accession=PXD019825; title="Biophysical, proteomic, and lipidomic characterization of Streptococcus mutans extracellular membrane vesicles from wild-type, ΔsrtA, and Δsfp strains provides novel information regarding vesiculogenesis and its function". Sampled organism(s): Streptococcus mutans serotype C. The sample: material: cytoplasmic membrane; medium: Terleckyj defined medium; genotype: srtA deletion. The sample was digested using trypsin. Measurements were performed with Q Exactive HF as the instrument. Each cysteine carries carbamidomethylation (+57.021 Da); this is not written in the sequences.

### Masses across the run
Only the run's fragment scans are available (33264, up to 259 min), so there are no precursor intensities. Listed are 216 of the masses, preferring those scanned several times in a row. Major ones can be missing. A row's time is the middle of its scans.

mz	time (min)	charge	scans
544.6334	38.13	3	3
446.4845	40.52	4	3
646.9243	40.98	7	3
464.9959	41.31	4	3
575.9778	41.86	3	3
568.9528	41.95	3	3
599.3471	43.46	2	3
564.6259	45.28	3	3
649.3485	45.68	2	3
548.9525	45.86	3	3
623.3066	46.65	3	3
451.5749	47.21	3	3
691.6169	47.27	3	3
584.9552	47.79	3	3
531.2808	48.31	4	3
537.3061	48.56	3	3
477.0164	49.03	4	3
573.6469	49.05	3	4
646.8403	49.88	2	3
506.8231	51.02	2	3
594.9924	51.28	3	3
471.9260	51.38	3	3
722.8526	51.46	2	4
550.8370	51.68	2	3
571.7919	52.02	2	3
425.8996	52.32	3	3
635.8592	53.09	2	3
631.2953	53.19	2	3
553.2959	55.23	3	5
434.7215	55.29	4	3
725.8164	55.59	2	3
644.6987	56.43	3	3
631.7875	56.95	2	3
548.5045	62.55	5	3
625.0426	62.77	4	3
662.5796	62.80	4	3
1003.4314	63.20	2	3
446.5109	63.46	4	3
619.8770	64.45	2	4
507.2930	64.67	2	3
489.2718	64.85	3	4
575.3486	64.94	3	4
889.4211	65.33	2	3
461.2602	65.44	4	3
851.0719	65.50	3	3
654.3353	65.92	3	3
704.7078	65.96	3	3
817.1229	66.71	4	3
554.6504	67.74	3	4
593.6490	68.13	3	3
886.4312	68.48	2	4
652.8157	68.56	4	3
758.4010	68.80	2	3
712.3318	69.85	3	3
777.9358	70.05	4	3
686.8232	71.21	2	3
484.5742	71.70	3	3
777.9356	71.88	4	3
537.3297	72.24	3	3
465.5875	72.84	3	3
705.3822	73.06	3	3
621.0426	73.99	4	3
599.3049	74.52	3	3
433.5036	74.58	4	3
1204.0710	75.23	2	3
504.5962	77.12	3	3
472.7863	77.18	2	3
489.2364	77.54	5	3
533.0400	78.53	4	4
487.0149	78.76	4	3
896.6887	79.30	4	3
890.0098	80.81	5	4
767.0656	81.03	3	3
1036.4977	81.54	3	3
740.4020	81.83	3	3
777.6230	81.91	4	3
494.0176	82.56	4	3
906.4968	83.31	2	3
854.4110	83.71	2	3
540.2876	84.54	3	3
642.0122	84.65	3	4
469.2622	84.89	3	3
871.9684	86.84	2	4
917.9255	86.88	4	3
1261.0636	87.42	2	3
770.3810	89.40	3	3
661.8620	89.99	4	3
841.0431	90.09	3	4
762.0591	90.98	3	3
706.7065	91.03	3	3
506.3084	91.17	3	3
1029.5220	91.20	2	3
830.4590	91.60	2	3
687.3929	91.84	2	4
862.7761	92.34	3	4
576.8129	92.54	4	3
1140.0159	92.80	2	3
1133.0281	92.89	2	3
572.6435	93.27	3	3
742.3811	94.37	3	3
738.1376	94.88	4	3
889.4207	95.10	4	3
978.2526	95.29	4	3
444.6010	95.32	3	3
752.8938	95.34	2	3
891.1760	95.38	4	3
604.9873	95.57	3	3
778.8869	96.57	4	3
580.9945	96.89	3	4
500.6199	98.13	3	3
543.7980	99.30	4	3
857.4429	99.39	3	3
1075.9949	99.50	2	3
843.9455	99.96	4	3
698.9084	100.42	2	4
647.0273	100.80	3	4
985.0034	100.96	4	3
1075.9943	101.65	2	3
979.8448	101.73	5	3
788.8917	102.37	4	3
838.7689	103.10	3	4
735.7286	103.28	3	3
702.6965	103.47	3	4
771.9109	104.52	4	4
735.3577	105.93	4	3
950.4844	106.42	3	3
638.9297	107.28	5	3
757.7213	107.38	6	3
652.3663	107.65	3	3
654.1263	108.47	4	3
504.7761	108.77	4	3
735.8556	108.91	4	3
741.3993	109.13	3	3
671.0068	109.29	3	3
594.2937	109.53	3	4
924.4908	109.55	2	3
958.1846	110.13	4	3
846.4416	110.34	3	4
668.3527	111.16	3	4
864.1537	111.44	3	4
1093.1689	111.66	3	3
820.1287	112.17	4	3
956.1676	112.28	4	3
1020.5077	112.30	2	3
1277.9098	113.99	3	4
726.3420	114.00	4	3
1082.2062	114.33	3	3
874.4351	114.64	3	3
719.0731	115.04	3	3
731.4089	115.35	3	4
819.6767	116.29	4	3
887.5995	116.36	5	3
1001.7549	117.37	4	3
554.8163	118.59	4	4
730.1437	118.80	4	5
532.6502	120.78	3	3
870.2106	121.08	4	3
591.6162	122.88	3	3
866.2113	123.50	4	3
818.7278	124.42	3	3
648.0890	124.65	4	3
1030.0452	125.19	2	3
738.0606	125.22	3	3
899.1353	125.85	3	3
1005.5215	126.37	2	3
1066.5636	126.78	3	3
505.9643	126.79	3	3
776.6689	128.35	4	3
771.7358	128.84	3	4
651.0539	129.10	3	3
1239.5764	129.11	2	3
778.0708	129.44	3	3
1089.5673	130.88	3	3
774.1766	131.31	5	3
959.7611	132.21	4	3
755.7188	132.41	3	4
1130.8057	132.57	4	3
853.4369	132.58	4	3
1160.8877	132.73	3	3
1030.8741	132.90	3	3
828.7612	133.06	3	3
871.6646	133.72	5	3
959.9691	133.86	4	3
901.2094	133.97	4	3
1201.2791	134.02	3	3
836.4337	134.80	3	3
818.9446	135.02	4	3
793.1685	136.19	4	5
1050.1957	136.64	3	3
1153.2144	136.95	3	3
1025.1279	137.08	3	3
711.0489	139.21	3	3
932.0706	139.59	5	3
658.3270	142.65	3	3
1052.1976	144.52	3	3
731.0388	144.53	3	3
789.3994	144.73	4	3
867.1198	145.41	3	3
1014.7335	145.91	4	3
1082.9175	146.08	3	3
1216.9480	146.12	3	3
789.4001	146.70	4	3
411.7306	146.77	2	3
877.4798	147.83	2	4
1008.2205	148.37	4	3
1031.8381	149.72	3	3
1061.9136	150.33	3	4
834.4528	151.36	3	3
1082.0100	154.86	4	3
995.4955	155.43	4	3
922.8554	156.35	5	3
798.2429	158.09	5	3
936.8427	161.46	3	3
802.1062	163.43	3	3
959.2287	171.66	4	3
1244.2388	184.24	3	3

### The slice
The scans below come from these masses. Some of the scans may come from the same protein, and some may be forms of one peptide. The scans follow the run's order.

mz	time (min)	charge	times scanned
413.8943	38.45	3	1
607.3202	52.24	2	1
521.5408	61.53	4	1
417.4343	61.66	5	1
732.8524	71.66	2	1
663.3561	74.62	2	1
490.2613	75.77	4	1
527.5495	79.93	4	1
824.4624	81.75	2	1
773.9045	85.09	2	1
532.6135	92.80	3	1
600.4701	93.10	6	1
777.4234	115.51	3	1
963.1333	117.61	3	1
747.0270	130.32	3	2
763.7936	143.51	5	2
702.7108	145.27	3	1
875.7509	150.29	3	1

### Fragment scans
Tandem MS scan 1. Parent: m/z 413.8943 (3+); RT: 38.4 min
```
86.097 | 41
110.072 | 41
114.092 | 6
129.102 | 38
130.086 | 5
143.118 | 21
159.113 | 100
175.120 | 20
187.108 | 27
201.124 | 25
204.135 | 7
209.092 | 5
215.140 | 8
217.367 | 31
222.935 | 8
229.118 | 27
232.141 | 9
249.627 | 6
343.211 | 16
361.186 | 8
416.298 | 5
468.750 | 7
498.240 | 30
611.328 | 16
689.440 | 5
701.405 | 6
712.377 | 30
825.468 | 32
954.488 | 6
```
Likeliest peptide: SVVELTIHEGR
Reliability: 0.99
From: Pseudouridine synthase (rluB, Q8DSR0)
Annotation: 175.12 = y1; 232.14 = y2; 361.19 = y3; 498.24 = y4; 249.63 = y4²⁺; 611.33 = y5; 712.38 = y6; 825.47 = y7; 954.49 = y8; 187.11 = b2; 468.75 = y8-H2O²⁺; 159.11 = a2; 201.12 = int(VE-CO); 215.14 = int(LT); 229.12 = int(VE); 86.10 = imm. L/I; 110.07 = imm. H

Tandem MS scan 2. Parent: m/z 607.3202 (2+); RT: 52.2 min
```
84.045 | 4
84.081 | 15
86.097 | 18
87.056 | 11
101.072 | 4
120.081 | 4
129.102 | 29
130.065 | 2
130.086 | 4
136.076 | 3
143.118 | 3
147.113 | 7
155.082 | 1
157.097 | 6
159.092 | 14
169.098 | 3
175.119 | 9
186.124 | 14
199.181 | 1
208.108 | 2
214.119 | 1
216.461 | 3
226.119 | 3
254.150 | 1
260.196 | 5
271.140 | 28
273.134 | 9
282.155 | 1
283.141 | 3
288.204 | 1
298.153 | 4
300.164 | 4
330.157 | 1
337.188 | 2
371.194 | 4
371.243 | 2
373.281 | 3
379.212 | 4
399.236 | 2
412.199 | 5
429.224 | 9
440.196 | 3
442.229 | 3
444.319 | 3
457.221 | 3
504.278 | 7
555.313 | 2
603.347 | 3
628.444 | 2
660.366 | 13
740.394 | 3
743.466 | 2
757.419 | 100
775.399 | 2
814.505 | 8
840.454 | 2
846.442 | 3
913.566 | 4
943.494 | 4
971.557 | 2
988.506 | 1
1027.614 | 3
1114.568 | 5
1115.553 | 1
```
Likeliest peptide: VGNWPGVTVER
Reliability: 0.99
From: Ferrous iron transport protein B (feoB, Q8DVC3)
Annotation: 175.12 = y1; 504.28 = y4; 603.35 = y5; 660.37 = y6; 757.42 = y7; 379.21 = y7²⁺; 943.49 = y8; 1114.57 = y10; 157.10 = b2; 271.14 = b3; 457.22 = b4; 740.39 = y7-NH3; 440.20 = b4-NH3; 129.10 = a2; 429.22 = a4; 155.08 = int(PG); 254.15 = int(PGV); 84.05 = imm. E-H2O; 87.06 = imm. N; 159.09 = imm. W
Likely co-fragmented peptide: GKNVADAIAILK, charge 2, m/z 606.87; its peaks: 147.11 = y1; 186.12 = b2; 260.20 = y2; 300.16 = b3; 373.28 = y3; 399.24 = b4; 444.32 = y4; 743.47 = y7; 814.51 = y8; 840.45 = b9; 913.57 = y9; 1027.61 = y10

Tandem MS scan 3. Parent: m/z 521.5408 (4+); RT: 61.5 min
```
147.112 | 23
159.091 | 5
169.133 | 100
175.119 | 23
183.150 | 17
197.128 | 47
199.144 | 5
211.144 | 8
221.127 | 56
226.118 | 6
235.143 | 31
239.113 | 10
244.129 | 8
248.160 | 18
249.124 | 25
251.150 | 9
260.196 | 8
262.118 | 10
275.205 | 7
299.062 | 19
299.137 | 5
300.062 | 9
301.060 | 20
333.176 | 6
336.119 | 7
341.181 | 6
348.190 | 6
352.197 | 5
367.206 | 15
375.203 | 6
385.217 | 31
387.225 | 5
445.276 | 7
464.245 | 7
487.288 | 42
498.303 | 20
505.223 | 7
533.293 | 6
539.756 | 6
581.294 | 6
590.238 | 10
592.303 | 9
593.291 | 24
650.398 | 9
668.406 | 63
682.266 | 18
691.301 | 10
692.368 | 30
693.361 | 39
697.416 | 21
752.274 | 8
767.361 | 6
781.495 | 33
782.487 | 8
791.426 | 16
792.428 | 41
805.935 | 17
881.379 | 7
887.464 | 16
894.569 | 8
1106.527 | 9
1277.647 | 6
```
Likeliest peptide: IPVYDDDKDKIIGIIHTK
Reliability: 0.99
From: Putative hemolysin (hlyX, O68574)
Annotation: 147.11 = y1; 248.16 = y2; 385.22 = y3; 498.30 = y4; 668.41 = y6; 781.50 = y7; 894.57 = y8; 805.94 = y14²⁺; 887.46 = y15²⁺; 211.14 = b2; 367.21 = y3-H2O; 650.40 = y6-H2O; 183.15 = a2; 352.20 = int(IHT)

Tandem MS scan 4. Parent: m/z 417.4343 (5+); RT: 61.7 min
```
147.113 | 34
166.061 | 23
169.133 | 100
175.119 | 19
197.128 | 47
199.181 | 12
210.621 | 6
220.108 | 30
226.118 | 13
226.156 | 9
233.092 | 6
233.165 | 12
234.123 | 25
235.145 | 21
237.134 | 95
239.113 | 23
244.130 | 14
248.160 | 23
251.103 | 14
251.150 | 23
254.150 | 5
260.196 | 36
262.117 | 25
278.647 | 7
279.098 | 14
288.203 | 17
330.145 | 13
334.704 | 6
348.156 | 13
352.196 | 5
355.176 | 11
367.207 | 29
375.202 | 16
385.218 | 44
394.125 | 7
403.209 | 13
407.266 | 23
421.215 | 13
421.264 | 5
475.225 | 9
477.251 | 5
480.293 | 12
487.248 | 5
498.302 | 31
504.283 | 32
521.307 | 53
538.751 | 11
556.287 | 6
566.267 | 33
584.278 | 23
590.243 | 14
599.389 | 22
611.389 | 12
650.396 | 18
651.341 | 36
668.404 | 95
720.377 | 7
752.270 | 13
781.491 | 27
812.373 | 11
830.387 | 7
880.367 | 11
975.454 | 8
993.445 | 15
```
The same neutral mass as scan 3, at another charge and at about the same time. Recurring here: that scan's y1, y2, y3, y4, y6 and y7.
Likeliest peptide: IPVYDDDKDKIIGIIHTK
Reliability: 0.90
From: Putative hemolysin (hlyX, O68574)
Annotation: 147.11 = y1; 248.16 = y2; 385.22 = y3; 498.30 = y4; 611.39 = y5; 668.40 = y6; 334.70 = y6²⁺; 781.49 = y7; 367.21 = y3-H2O; 480.29 = y4-H2O; 650.40 = y6-H2O; 352.20 = int(IHT); 394.13 = int(YDD); 487.25 = int(DKDK); 590.24 = int(PVYDD)
Likely co-fragmented peptide: VHPSYFNFLK, charge 3, m/z 417.89; its peaks: 237.13 = b2; 260.20 = y2; 407.27 = y3; 421.22 = b4; 521.31 = y4; 584.28 = b5

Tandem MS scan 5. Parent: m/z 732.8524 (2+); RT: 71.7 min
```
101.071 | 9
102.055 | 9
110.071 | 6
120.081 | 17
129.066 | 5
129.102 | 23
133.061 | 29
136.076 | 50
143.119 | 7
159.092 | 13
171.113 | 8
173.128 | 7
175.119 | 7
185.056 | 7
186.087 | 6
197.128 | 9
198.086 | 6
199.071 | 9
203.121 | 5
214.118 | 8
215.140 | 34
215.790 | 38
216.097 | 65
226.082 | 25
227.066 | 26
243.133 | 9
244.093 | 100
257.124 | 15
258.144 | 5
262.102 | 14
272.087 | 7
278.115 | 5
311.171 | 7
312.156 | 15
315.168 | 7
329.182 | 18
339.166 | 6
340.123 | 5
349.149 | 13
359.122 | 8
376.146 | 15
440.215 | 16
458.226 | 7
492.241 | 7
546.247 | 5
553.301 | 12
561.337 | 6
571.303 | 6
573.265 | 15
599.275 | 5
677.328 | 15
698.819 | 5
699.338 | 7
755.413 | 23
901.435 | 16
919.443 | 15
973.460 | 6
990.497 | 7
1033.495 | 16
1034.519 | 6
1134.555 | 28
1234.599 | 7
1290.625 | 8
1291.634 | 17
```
Likeliest peptide: EISQLYNAAVNEN
Reliability: 0.99
From: Pseudouridine synthase (rluB, Q8DSR0)
Annotation: 133.06 = y1; 262.10 = y2; 376.15 = y3; 546.25 = y5; 243.13 = b2; 458.23 = b4; 571.30 = b5; 919.44 = b8; 990.50 = b9; 244.09 = y2-H2O; 359.12 = y3-NH3; 599.28 = y6-H2O; 312.16 = b3-H2O; 440.22 = b4-H2O; 553.30 = b5-H2O; 901.44 = b8-H2O; 973.46 = b9-NH3; 102.06 = a1; 215.14 = a2; 143.12 = int(AV-CO); 171.11 = int(AV); 186.09 = int(NA); 198.09 = int(SQ-H2O); 214.12 = int(VN); 216.10 = int(SQ); 257.12 = int(NAA); 278.12 = int(YN); 311.17 = int(ISQ-H2O); 329.18 = int(ISQ); 349.15 = int(YNA); 492.24 = int(SQLY); 101.07 = imm. Q; 136.08 = imm. Y

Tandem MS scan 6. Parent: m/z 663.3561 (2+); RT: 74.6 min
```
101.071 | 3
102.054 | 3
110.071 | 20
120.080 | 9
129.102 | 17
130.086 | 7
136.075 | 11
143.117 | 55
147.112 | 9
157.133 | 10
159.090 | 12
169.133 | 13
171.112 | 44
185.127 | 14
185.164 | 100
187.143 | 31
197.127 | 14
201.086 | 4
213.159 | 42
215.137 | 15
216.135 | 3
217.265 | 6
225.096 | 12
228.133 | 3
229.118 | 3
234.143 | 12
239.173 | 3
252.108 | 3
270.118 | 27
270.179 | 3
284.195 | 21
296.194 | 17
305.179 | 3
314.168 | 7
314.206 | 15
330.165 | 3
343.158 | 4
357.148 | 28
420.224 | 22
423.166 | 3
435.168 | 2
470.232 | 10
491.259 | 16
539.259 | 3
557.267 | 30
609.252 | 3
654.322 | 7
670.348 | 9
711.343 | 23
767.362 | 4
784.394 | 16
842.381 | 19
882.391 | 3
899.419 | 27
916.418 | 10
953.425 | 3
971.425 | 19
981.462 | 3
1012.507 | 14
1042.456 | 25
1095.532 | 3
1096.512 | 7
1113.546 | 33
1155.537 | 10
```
Likeliest peptide: VITLDNLSLSHN
Reliability: 0.99
From: Ferrous iron transport protein B (feoB, Q8DVC3)
Annotation: 270.12 = y2; 357.15 = y3; 470.23 = y4; 557.27 = y5; 670.35 = y6; 784.39 = y7; 899.42 = y8; 1012.51 = y9; 1113.55 = y10; 213.16 = b2; 314.21 = b3; 252.11 = y2-H2O; 539.26 = y5-H2O; 767.36 = y7-NH3; 882.39 = y8-NH3; 1095.53 = y10-H2O; 1096.51 = y10-NH3; 296.19 = b3-H2O; 185.16 = a2; 187.14 = int(IT-CO); 197.13 = int(IT-H2O); 215.14 = int(IT); 225.10 = int(SH); 228.13 = int(NL); 229.12 = int(LD); 330.17 = int(TLD); 343.16 = int(LDN); 110.07 = imm. H
Likely co-fragmented peptide: AVLAEMGYAWSK, charge 2, m/z 663.33; its peaks: 147.11 = y1; 171.11 = b2; 234.14 = y2; 284.20 = b3; 420.22 = y3; 491.26 = y4; 654.32 = y5; 711.34 = y6; 842.38 = y7; 971.43 = y8; 1042.46 = y9; 1155.54 = y10

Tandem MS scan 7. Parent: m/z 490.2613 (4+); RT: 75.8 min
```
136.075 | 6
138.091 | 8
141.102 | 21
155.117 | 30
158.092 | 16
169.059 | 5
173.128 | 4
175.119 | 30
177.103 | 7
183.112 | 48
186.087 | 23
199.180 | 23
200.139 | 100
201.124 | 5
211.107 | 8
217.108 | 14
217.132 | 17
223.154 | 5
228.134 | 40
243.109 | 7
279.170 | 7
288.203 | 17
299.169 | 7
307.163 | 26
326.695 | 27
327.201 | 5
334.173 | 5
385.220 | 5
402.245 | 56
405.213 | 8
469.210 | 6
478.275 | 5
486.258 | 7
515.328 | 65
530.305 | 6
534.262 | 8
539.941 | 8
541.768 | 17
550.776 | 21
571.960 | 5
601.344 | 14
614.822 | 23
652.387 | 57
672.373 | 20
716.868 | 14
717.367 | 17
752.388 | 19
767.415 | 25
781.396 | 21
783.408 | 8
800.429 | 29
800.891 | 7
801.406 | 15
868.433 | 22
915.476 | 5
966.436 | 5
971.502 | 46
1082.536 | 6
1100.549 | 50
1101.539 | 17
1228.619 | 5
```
Likeliest peptide: NLLNAGFKEGFDHINLR
Reliability: 0.99
From: Putative hemolysin (hlyX, O68574)
Annotation: 175.12 = y1; 288.20 = y2; 402.25 = y3; 515.33 = y4; 652.39 = y5; 326.70 = y5²⁺; 767.42 = y6; 971.50 = y8; 486.26 = y8²⁺; 1100.55 = y9; 550.78 = y9²⁺; 614.82 = y10²⁺; 716.87 = y12²⁺; 752.39 = y13²⁺; 539.94 = y14³⁺; 228.13 = b2; 158.09 = y1-NH3; 385.22 = y3-NH3; 1082.54 = y9-H2O; 541.77 = y9-H2O²⁺; 800.89 = y14-NH3²⁺; 211.11 = b2-NH3; 200.14 = a2; 186.09 = int(NA); 243.11 = int(NAG); 299.17 = int(LNA); 405.21 = int(FKE); 478.28 = int(HINL); 717.37 = y12²⁺ iso1

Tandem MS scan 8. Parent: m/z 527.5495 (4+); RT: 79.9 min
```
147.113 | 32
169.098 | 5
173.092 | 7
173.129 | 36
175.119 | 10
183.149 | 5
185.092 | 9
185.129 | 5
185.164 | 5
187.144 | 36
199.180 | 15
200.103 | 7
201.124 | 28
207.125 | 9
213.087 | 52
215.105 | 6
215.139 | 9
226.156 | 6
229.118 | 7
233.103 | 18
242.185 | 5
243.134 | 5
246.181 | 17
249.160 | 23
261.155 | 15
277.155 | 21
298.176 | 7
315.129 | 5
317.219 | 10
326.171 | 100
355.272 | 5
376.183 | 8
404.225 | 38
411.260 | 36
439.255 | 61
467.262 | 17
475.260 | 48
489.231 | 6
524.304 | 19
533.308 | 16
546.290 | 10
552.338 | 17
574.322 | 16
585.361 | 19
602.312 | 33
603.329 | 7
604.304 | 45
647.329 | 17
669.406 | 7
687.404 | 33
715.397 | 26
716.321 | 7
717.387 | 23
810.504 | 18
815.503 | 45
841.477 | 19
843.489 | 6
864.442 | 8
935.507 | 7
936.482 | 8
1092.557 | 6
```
Likeliest peptide: unknown

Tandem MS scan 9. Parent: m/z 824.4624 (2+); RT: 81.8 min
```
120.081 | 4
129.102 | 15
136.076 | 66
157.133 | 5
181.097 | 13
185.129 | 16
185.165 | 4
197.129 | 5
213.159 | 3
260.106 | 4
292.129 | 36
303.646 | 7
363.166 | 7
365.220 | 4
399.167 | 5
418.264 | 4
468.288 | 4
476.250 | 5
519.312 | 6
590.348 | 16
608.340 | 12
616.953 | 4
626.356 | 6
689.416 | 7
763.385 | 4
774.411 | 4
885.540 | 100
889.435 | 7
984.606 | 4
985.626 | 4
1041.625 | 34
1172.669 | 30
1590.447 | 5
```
Likeliest peptide: LAYQMGVPVVATSALK
Reliability: 0.99
From: Ferrous iron transport protein B (feoB, Q8DVC3)
Annotation: 418.26 = y4; 519.31 = y5; 590.35 = y6; 689.42 = y7; 885.54 = y9; 984.61 = y10; 1041.63 = y11; 1172.67 = y12; 185.13 = b2; 476.25 = b4; 763.39 = b7; 129.10 = y1-H2O; 157.13 = a2; 197.13 = int(VP); 260.11 = int(QM); 292.13 = int(YQ); 363.17 = int(AYQ); 136.08 = imm. Y

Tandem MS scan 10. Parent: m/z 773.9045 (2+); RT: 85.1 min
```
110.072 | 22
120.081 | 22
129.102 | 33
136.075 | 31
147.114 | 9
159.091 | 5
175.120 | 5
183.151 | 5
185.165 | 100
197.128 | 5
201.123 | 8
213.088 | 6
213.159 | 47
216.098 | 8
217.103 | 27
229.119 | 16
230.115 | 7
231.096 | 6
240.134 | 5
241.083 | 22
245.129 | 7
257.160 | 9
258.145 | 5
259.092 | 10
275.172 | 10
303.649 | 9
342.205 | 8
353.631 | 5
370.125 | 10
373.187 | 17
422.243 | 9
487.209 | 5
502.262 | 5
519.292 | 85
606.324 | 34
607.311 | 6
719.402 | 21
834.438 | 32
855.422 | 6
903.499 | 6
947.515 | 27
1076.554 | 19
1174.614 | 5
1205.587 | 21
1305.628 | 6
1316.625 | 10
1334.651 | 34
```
Likeliest peptide: LVEEELDLSPFQK
Reliability: 0.99
From: Ferrous iron transport protein B (feoB, Q8DVC3)
Annotation: 147.11 = y1; 275.17 = y2; 422.24 = y3; 519.29 = y4; 606.32 = y5; 719.40 = y6; 834.44 = y7; 947.52 = y8; 1076.55 = y9; 1205.59 = y10; 1334.65 = y11; 213.16 = b2; 342.21 = b3; 129.10 = y1-H2O; 257.16 = y2-H2O; 258.15 = y2-NH3; 502.26 = y4-NH3; 1316.63 = y11-H2O; 185.17 = a2; 201.12 = int(LS); 229.12 = int(VE); 231.10 = int(EE-CO); 241.08 = int(EE-H2O); 245.13 = int(PF); 259.09 = int(EE); 373.19 = int(PFQ); 120.08 = imm. F

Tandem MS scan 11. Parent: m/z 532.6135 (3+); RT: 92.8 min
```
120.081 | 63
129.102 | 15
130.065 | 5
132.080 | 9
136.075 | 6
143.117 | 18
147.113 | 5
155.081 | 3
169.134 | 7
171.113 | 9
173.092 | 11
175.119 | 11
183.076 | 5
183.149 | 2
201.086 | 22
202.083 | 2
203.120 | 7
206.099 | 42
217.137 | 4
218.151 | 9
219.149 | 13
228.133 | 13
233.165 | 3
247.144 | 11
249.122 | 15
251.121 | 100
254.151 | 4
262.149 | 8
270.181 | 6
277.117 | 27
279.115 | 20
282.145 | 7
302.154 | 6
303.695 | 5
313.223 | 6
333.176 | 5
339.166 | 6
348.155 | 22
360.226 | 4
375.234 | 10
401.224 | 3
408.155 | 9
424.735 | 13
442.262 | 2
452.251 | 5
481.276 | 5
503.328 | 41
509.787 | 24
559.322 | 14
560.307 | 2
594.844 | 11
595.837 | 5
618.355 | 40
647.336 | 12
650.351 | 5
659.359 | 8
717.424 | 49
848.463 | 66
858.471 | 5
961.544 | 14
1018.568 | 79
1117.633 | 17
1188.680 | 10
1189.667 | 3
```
Likeliest peptide: MFEAVGLMVDKLSR
Reliability: 0.99
From: Pseudouridine synthase (rluB, Q8DSR0)
Annotation: 175.12 = y1; 262.15 = y2; 375.23 = y3; 503.33 = y4; 618.36 = y5; 717.42 = y6; 848.46 = y7; 424.74 = y7²⁺; 961.54 = y8; 481.28 = y8²⁺; 1018.57 = y9; 509.79 = y9²⁺; 1117.63 = y10; 559.32 = y10²⁺; 1188.68 = y11; 594.84 = y11²⁺; 659.36 = y12²⁺; 279.12 = b2; 408.16 = b3; 650.35 = y12-H2O²⁺; 251.12 = a2; 143.12 = int(AV-CO); 171.11 = int(AV); 173.09 = int(EA-CO); 183.08 = int(EA-H2O); 201.09 = int(EA); 228.13 = int(AVG); 249.12 = int(FE-CO); 270.18 = int(VGL); 277.12 = int(FE); 302.15 = int(GLM); 348.16 = int(FEA); 401.22 = int(VGLM); 120.08 = imm. F

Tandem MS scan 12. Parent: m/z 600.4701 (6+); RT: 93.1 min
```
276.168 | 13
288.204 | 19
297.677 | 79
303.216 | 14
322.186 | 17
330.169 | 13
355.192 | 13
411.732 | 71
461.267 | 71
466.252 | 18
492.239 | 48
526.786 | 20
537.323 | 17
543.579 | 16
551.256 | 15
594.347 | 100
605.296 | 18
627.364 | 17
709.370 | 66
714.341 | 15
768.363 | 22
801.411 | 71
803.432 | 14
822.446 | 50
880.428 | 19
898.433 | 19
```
Likeliest peptide: unassigned
Part of the spectrum fits: ALHDNFSIKEGLMTTIHAYTGDQMVLDGPHRK, charge 6, m/z 600.14; its peaks: 303.22 = y2; 322.19 = b3; 537.32 = y4; 551.26 = b5; 594.35 = y5; 709.37 = y6

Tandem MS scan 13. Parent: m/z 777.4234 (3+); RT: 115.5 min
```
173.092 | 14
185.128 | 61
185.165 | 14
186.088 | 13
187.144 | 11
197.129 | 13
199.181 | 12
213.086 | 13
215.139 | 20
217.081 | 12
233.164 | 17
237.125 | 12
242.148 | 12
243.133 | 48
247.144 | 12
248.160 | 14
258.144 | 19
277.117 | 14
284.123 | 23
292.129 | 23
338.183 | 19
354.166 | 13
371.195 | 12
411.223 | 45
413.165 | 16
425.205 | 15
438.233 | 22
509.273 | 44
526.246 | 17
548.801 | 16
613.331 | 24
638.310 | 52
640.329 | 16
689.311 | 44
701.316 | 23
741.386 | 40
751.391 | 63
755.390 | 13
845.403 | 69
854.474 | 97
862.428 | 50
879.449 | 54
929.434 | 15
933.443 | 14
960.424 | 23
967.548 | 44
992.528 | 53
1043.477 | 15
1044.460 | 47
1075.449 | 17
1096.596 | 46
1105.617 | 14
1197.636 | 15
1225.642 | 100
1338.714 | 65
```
Likeliest peptide: VLRDEQLLEELIQLEAYQK
Reliability: 0.99
From: 5-formyltetrahydrofolate cyclo-ligase (IGS65_006265, A0AAX1K0P5)
Annotation: 438.23 = y3; 509.27 = y4; 638.31 = y5; 751.39 = y6; 879.45 = y7; 992.53 = y8; 1105.62 = y9; 613.33 = b5; 741.39 = b6; 371.20 = b6²⁺; 854.47 = b7; 967.55 = b8; 1096.60 = b9; 548.80 = b9²⁺; 1225.64 = b10; 1338.71 = b11; 258.14 = y2-NH3; 862.43 = y7-NH3; 185.17 = a2; 1197.64 = a10; 215.14 = int(LE-CO); 242.15 = int(QL); 243.13 = int(LE); 292.13 = int(YQ)

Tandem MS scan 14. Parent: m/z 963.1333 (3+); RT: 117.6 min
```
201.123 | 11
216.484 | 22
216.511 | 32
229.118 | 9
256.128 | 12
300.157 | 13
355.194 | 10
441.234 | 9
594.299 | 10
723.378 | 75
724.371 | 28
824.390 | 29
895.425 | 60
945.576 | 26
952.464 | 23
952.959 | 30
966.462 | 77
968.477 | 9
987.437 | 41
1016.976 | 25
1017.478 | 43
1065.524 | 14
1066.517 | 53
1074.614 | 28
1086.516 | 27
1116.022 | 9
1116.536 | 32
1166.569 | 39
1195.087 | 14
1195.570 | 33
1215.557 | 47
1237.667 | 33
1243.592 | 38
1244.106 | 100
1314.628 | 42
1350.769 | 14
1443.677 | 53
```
Likeliest peptide: unassigned

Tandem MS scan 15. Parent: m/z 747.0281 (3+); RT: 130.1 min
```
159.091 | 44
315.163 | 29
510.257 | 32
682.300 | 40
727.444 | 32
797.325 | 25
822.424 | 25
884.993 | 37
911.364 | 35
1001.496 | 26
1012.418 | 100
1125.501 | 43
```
Likeliest peptide: LDWDTSGLLILTNDGDFTDK
Reliability: 0.90
From: Pseudouridine synthase (rluB, Q8DSR0)
Annotation: 510.26 = y4; 682.30 = y6; 797.33 = y7; 911.36 = y8; 1012.42 = y9; 1125.50 = y10; 1001.50 = b9; 159.09 = imm. W

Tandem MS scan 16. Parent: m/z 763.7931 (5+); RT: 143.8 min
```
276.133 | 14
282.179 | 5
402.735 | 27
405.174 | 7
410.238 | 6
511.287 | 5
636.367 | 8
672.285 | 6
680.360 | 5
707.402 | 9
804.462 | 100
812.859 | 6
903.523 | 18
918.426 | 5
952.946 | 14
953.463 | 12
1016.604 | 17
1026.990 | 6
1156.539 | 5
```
Likeliest peptide: unidentified

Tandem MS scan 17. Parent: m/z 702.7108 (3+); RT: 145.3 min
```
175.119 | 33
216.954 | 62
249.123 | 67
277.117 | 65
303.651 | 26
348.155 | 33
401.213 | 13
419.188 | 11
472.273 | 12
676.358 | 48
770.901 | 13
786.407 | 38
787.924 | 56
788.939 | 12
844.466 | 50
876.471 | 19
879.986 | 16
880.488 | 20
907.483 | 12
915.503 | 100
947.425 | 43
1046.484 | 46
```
Likeliest peptide: FEAAIAQIIEVLGQTVPER with a sodium ion in place of a proton (+21.982 Da); the site is not settled
Reliability: 0.40
From: Ferrous iron transport protein B (feoB, Q8DVC3), if the peptide is right
Annotation: 175.12 = y1; 401.21 = y3; 786.41 = y7; 787.92 = y14²⁺; 879.99 = y16²⁺; 915.50 = y17²⁺; 277.12 = b2; 348.16 = b3; 419.19 = b4; 249.12 = a2; 880.49 = y16²⁺ iso1

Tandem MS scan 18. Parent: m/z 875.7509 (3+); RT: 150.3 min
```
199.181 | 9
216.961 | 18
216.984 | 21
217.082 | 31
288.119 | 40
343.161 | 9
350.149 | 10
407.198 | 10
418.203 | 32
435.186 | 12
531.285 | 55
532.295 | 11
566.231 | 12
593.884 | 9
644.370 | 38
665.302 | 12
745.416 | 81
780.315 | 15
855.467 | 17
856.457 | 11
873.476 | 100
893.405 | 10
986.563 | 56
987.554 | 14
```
Likeliest peptide: TDAFMVDINDDSSDIIQTILNER
Reliability: 0.99
From: Putative hemolysin (hlyX, O68574)
Annotation: 418.20 = y3; 531.29 = y4; 644.37 = y5; 745.42 = y6; 873.48 = y7; 986.56 = y8; 217.08 = b2; 288.12 = b3; 435.19 = b4; 566.23 = b5; 665.30 = b6; 780.32 = b7; 893.41 = b8; 855.47 = y7-H2O; 856.46 = y7-NH3; 343.16 = int(DIN)

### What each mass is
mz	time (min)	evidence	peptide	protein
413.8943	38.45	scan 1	SVVELTIHEGR	rluB
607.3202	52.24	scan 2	VGNWPGVTVER	feoB
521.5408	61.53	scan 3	IPVYDDDKDKIIGIIHTK	hlyX
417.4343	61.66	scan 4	IPVYDDDKDKIIGIIHTK	hlyX
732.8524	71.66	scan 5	EISQLYNAAVNEN	rluB
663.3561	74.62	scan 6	VITLDNLSLSHN	feoB
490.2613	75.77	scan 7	NLLNAGFKEGFDHINLR	hlyX
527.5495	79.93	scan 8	no label	-
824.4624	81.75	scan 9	LAYQMGVPVVATSALK	feoB
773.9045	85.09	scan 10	LVEEELDLSPFQK	feoB
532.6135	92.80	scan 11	MFEAVGLMVDKLSR	rluB
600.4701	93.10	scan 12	no label	-
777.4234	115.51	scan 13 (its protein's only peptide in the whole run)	VLRDEQLLEELIQLEAYQK	5-formyltetrahydrofolate cyclo-ligase (A0AAX1K0P5) (rests on one peptide)
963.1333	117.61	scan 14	no label	-
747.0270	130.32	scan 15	LDWDTSGLLILTNDGDFTDK	rluB
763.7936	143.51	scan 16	no label	-
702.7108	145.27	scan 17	FEAAIAQIIEVLGQTVPER plus a sodium ion in place of a proton (+21.982 Da), site not determined (only a guess)	feoB, if the peptide is right
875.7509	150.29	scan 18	TDAFMVDINDDSSDIIQTILNER	hlyX

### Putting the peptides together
- Scans 1, 5, 11 and 15: 4 peptides of Pseudouridine synthase (rluB, Q8DSR0). These scans cover residues 100-119, 175-185, 192-205 and 228-240 of its 240 residues.
- Scans 2, 6, 9 and 10: 4 peptides of Ferrous iron transport protein B (feoB, Q8DVC3). These scans cover residues 28-38, 130-145, 209-221 and 705-716 of its 716 residues. Scan 17 may belong here too.
- Scans 3, 4, 7 and 18: 3 peptides of Putative hemolysin (hlyX, O68574). These scans cover residues 224-246 and 250-284 of its 445 residues.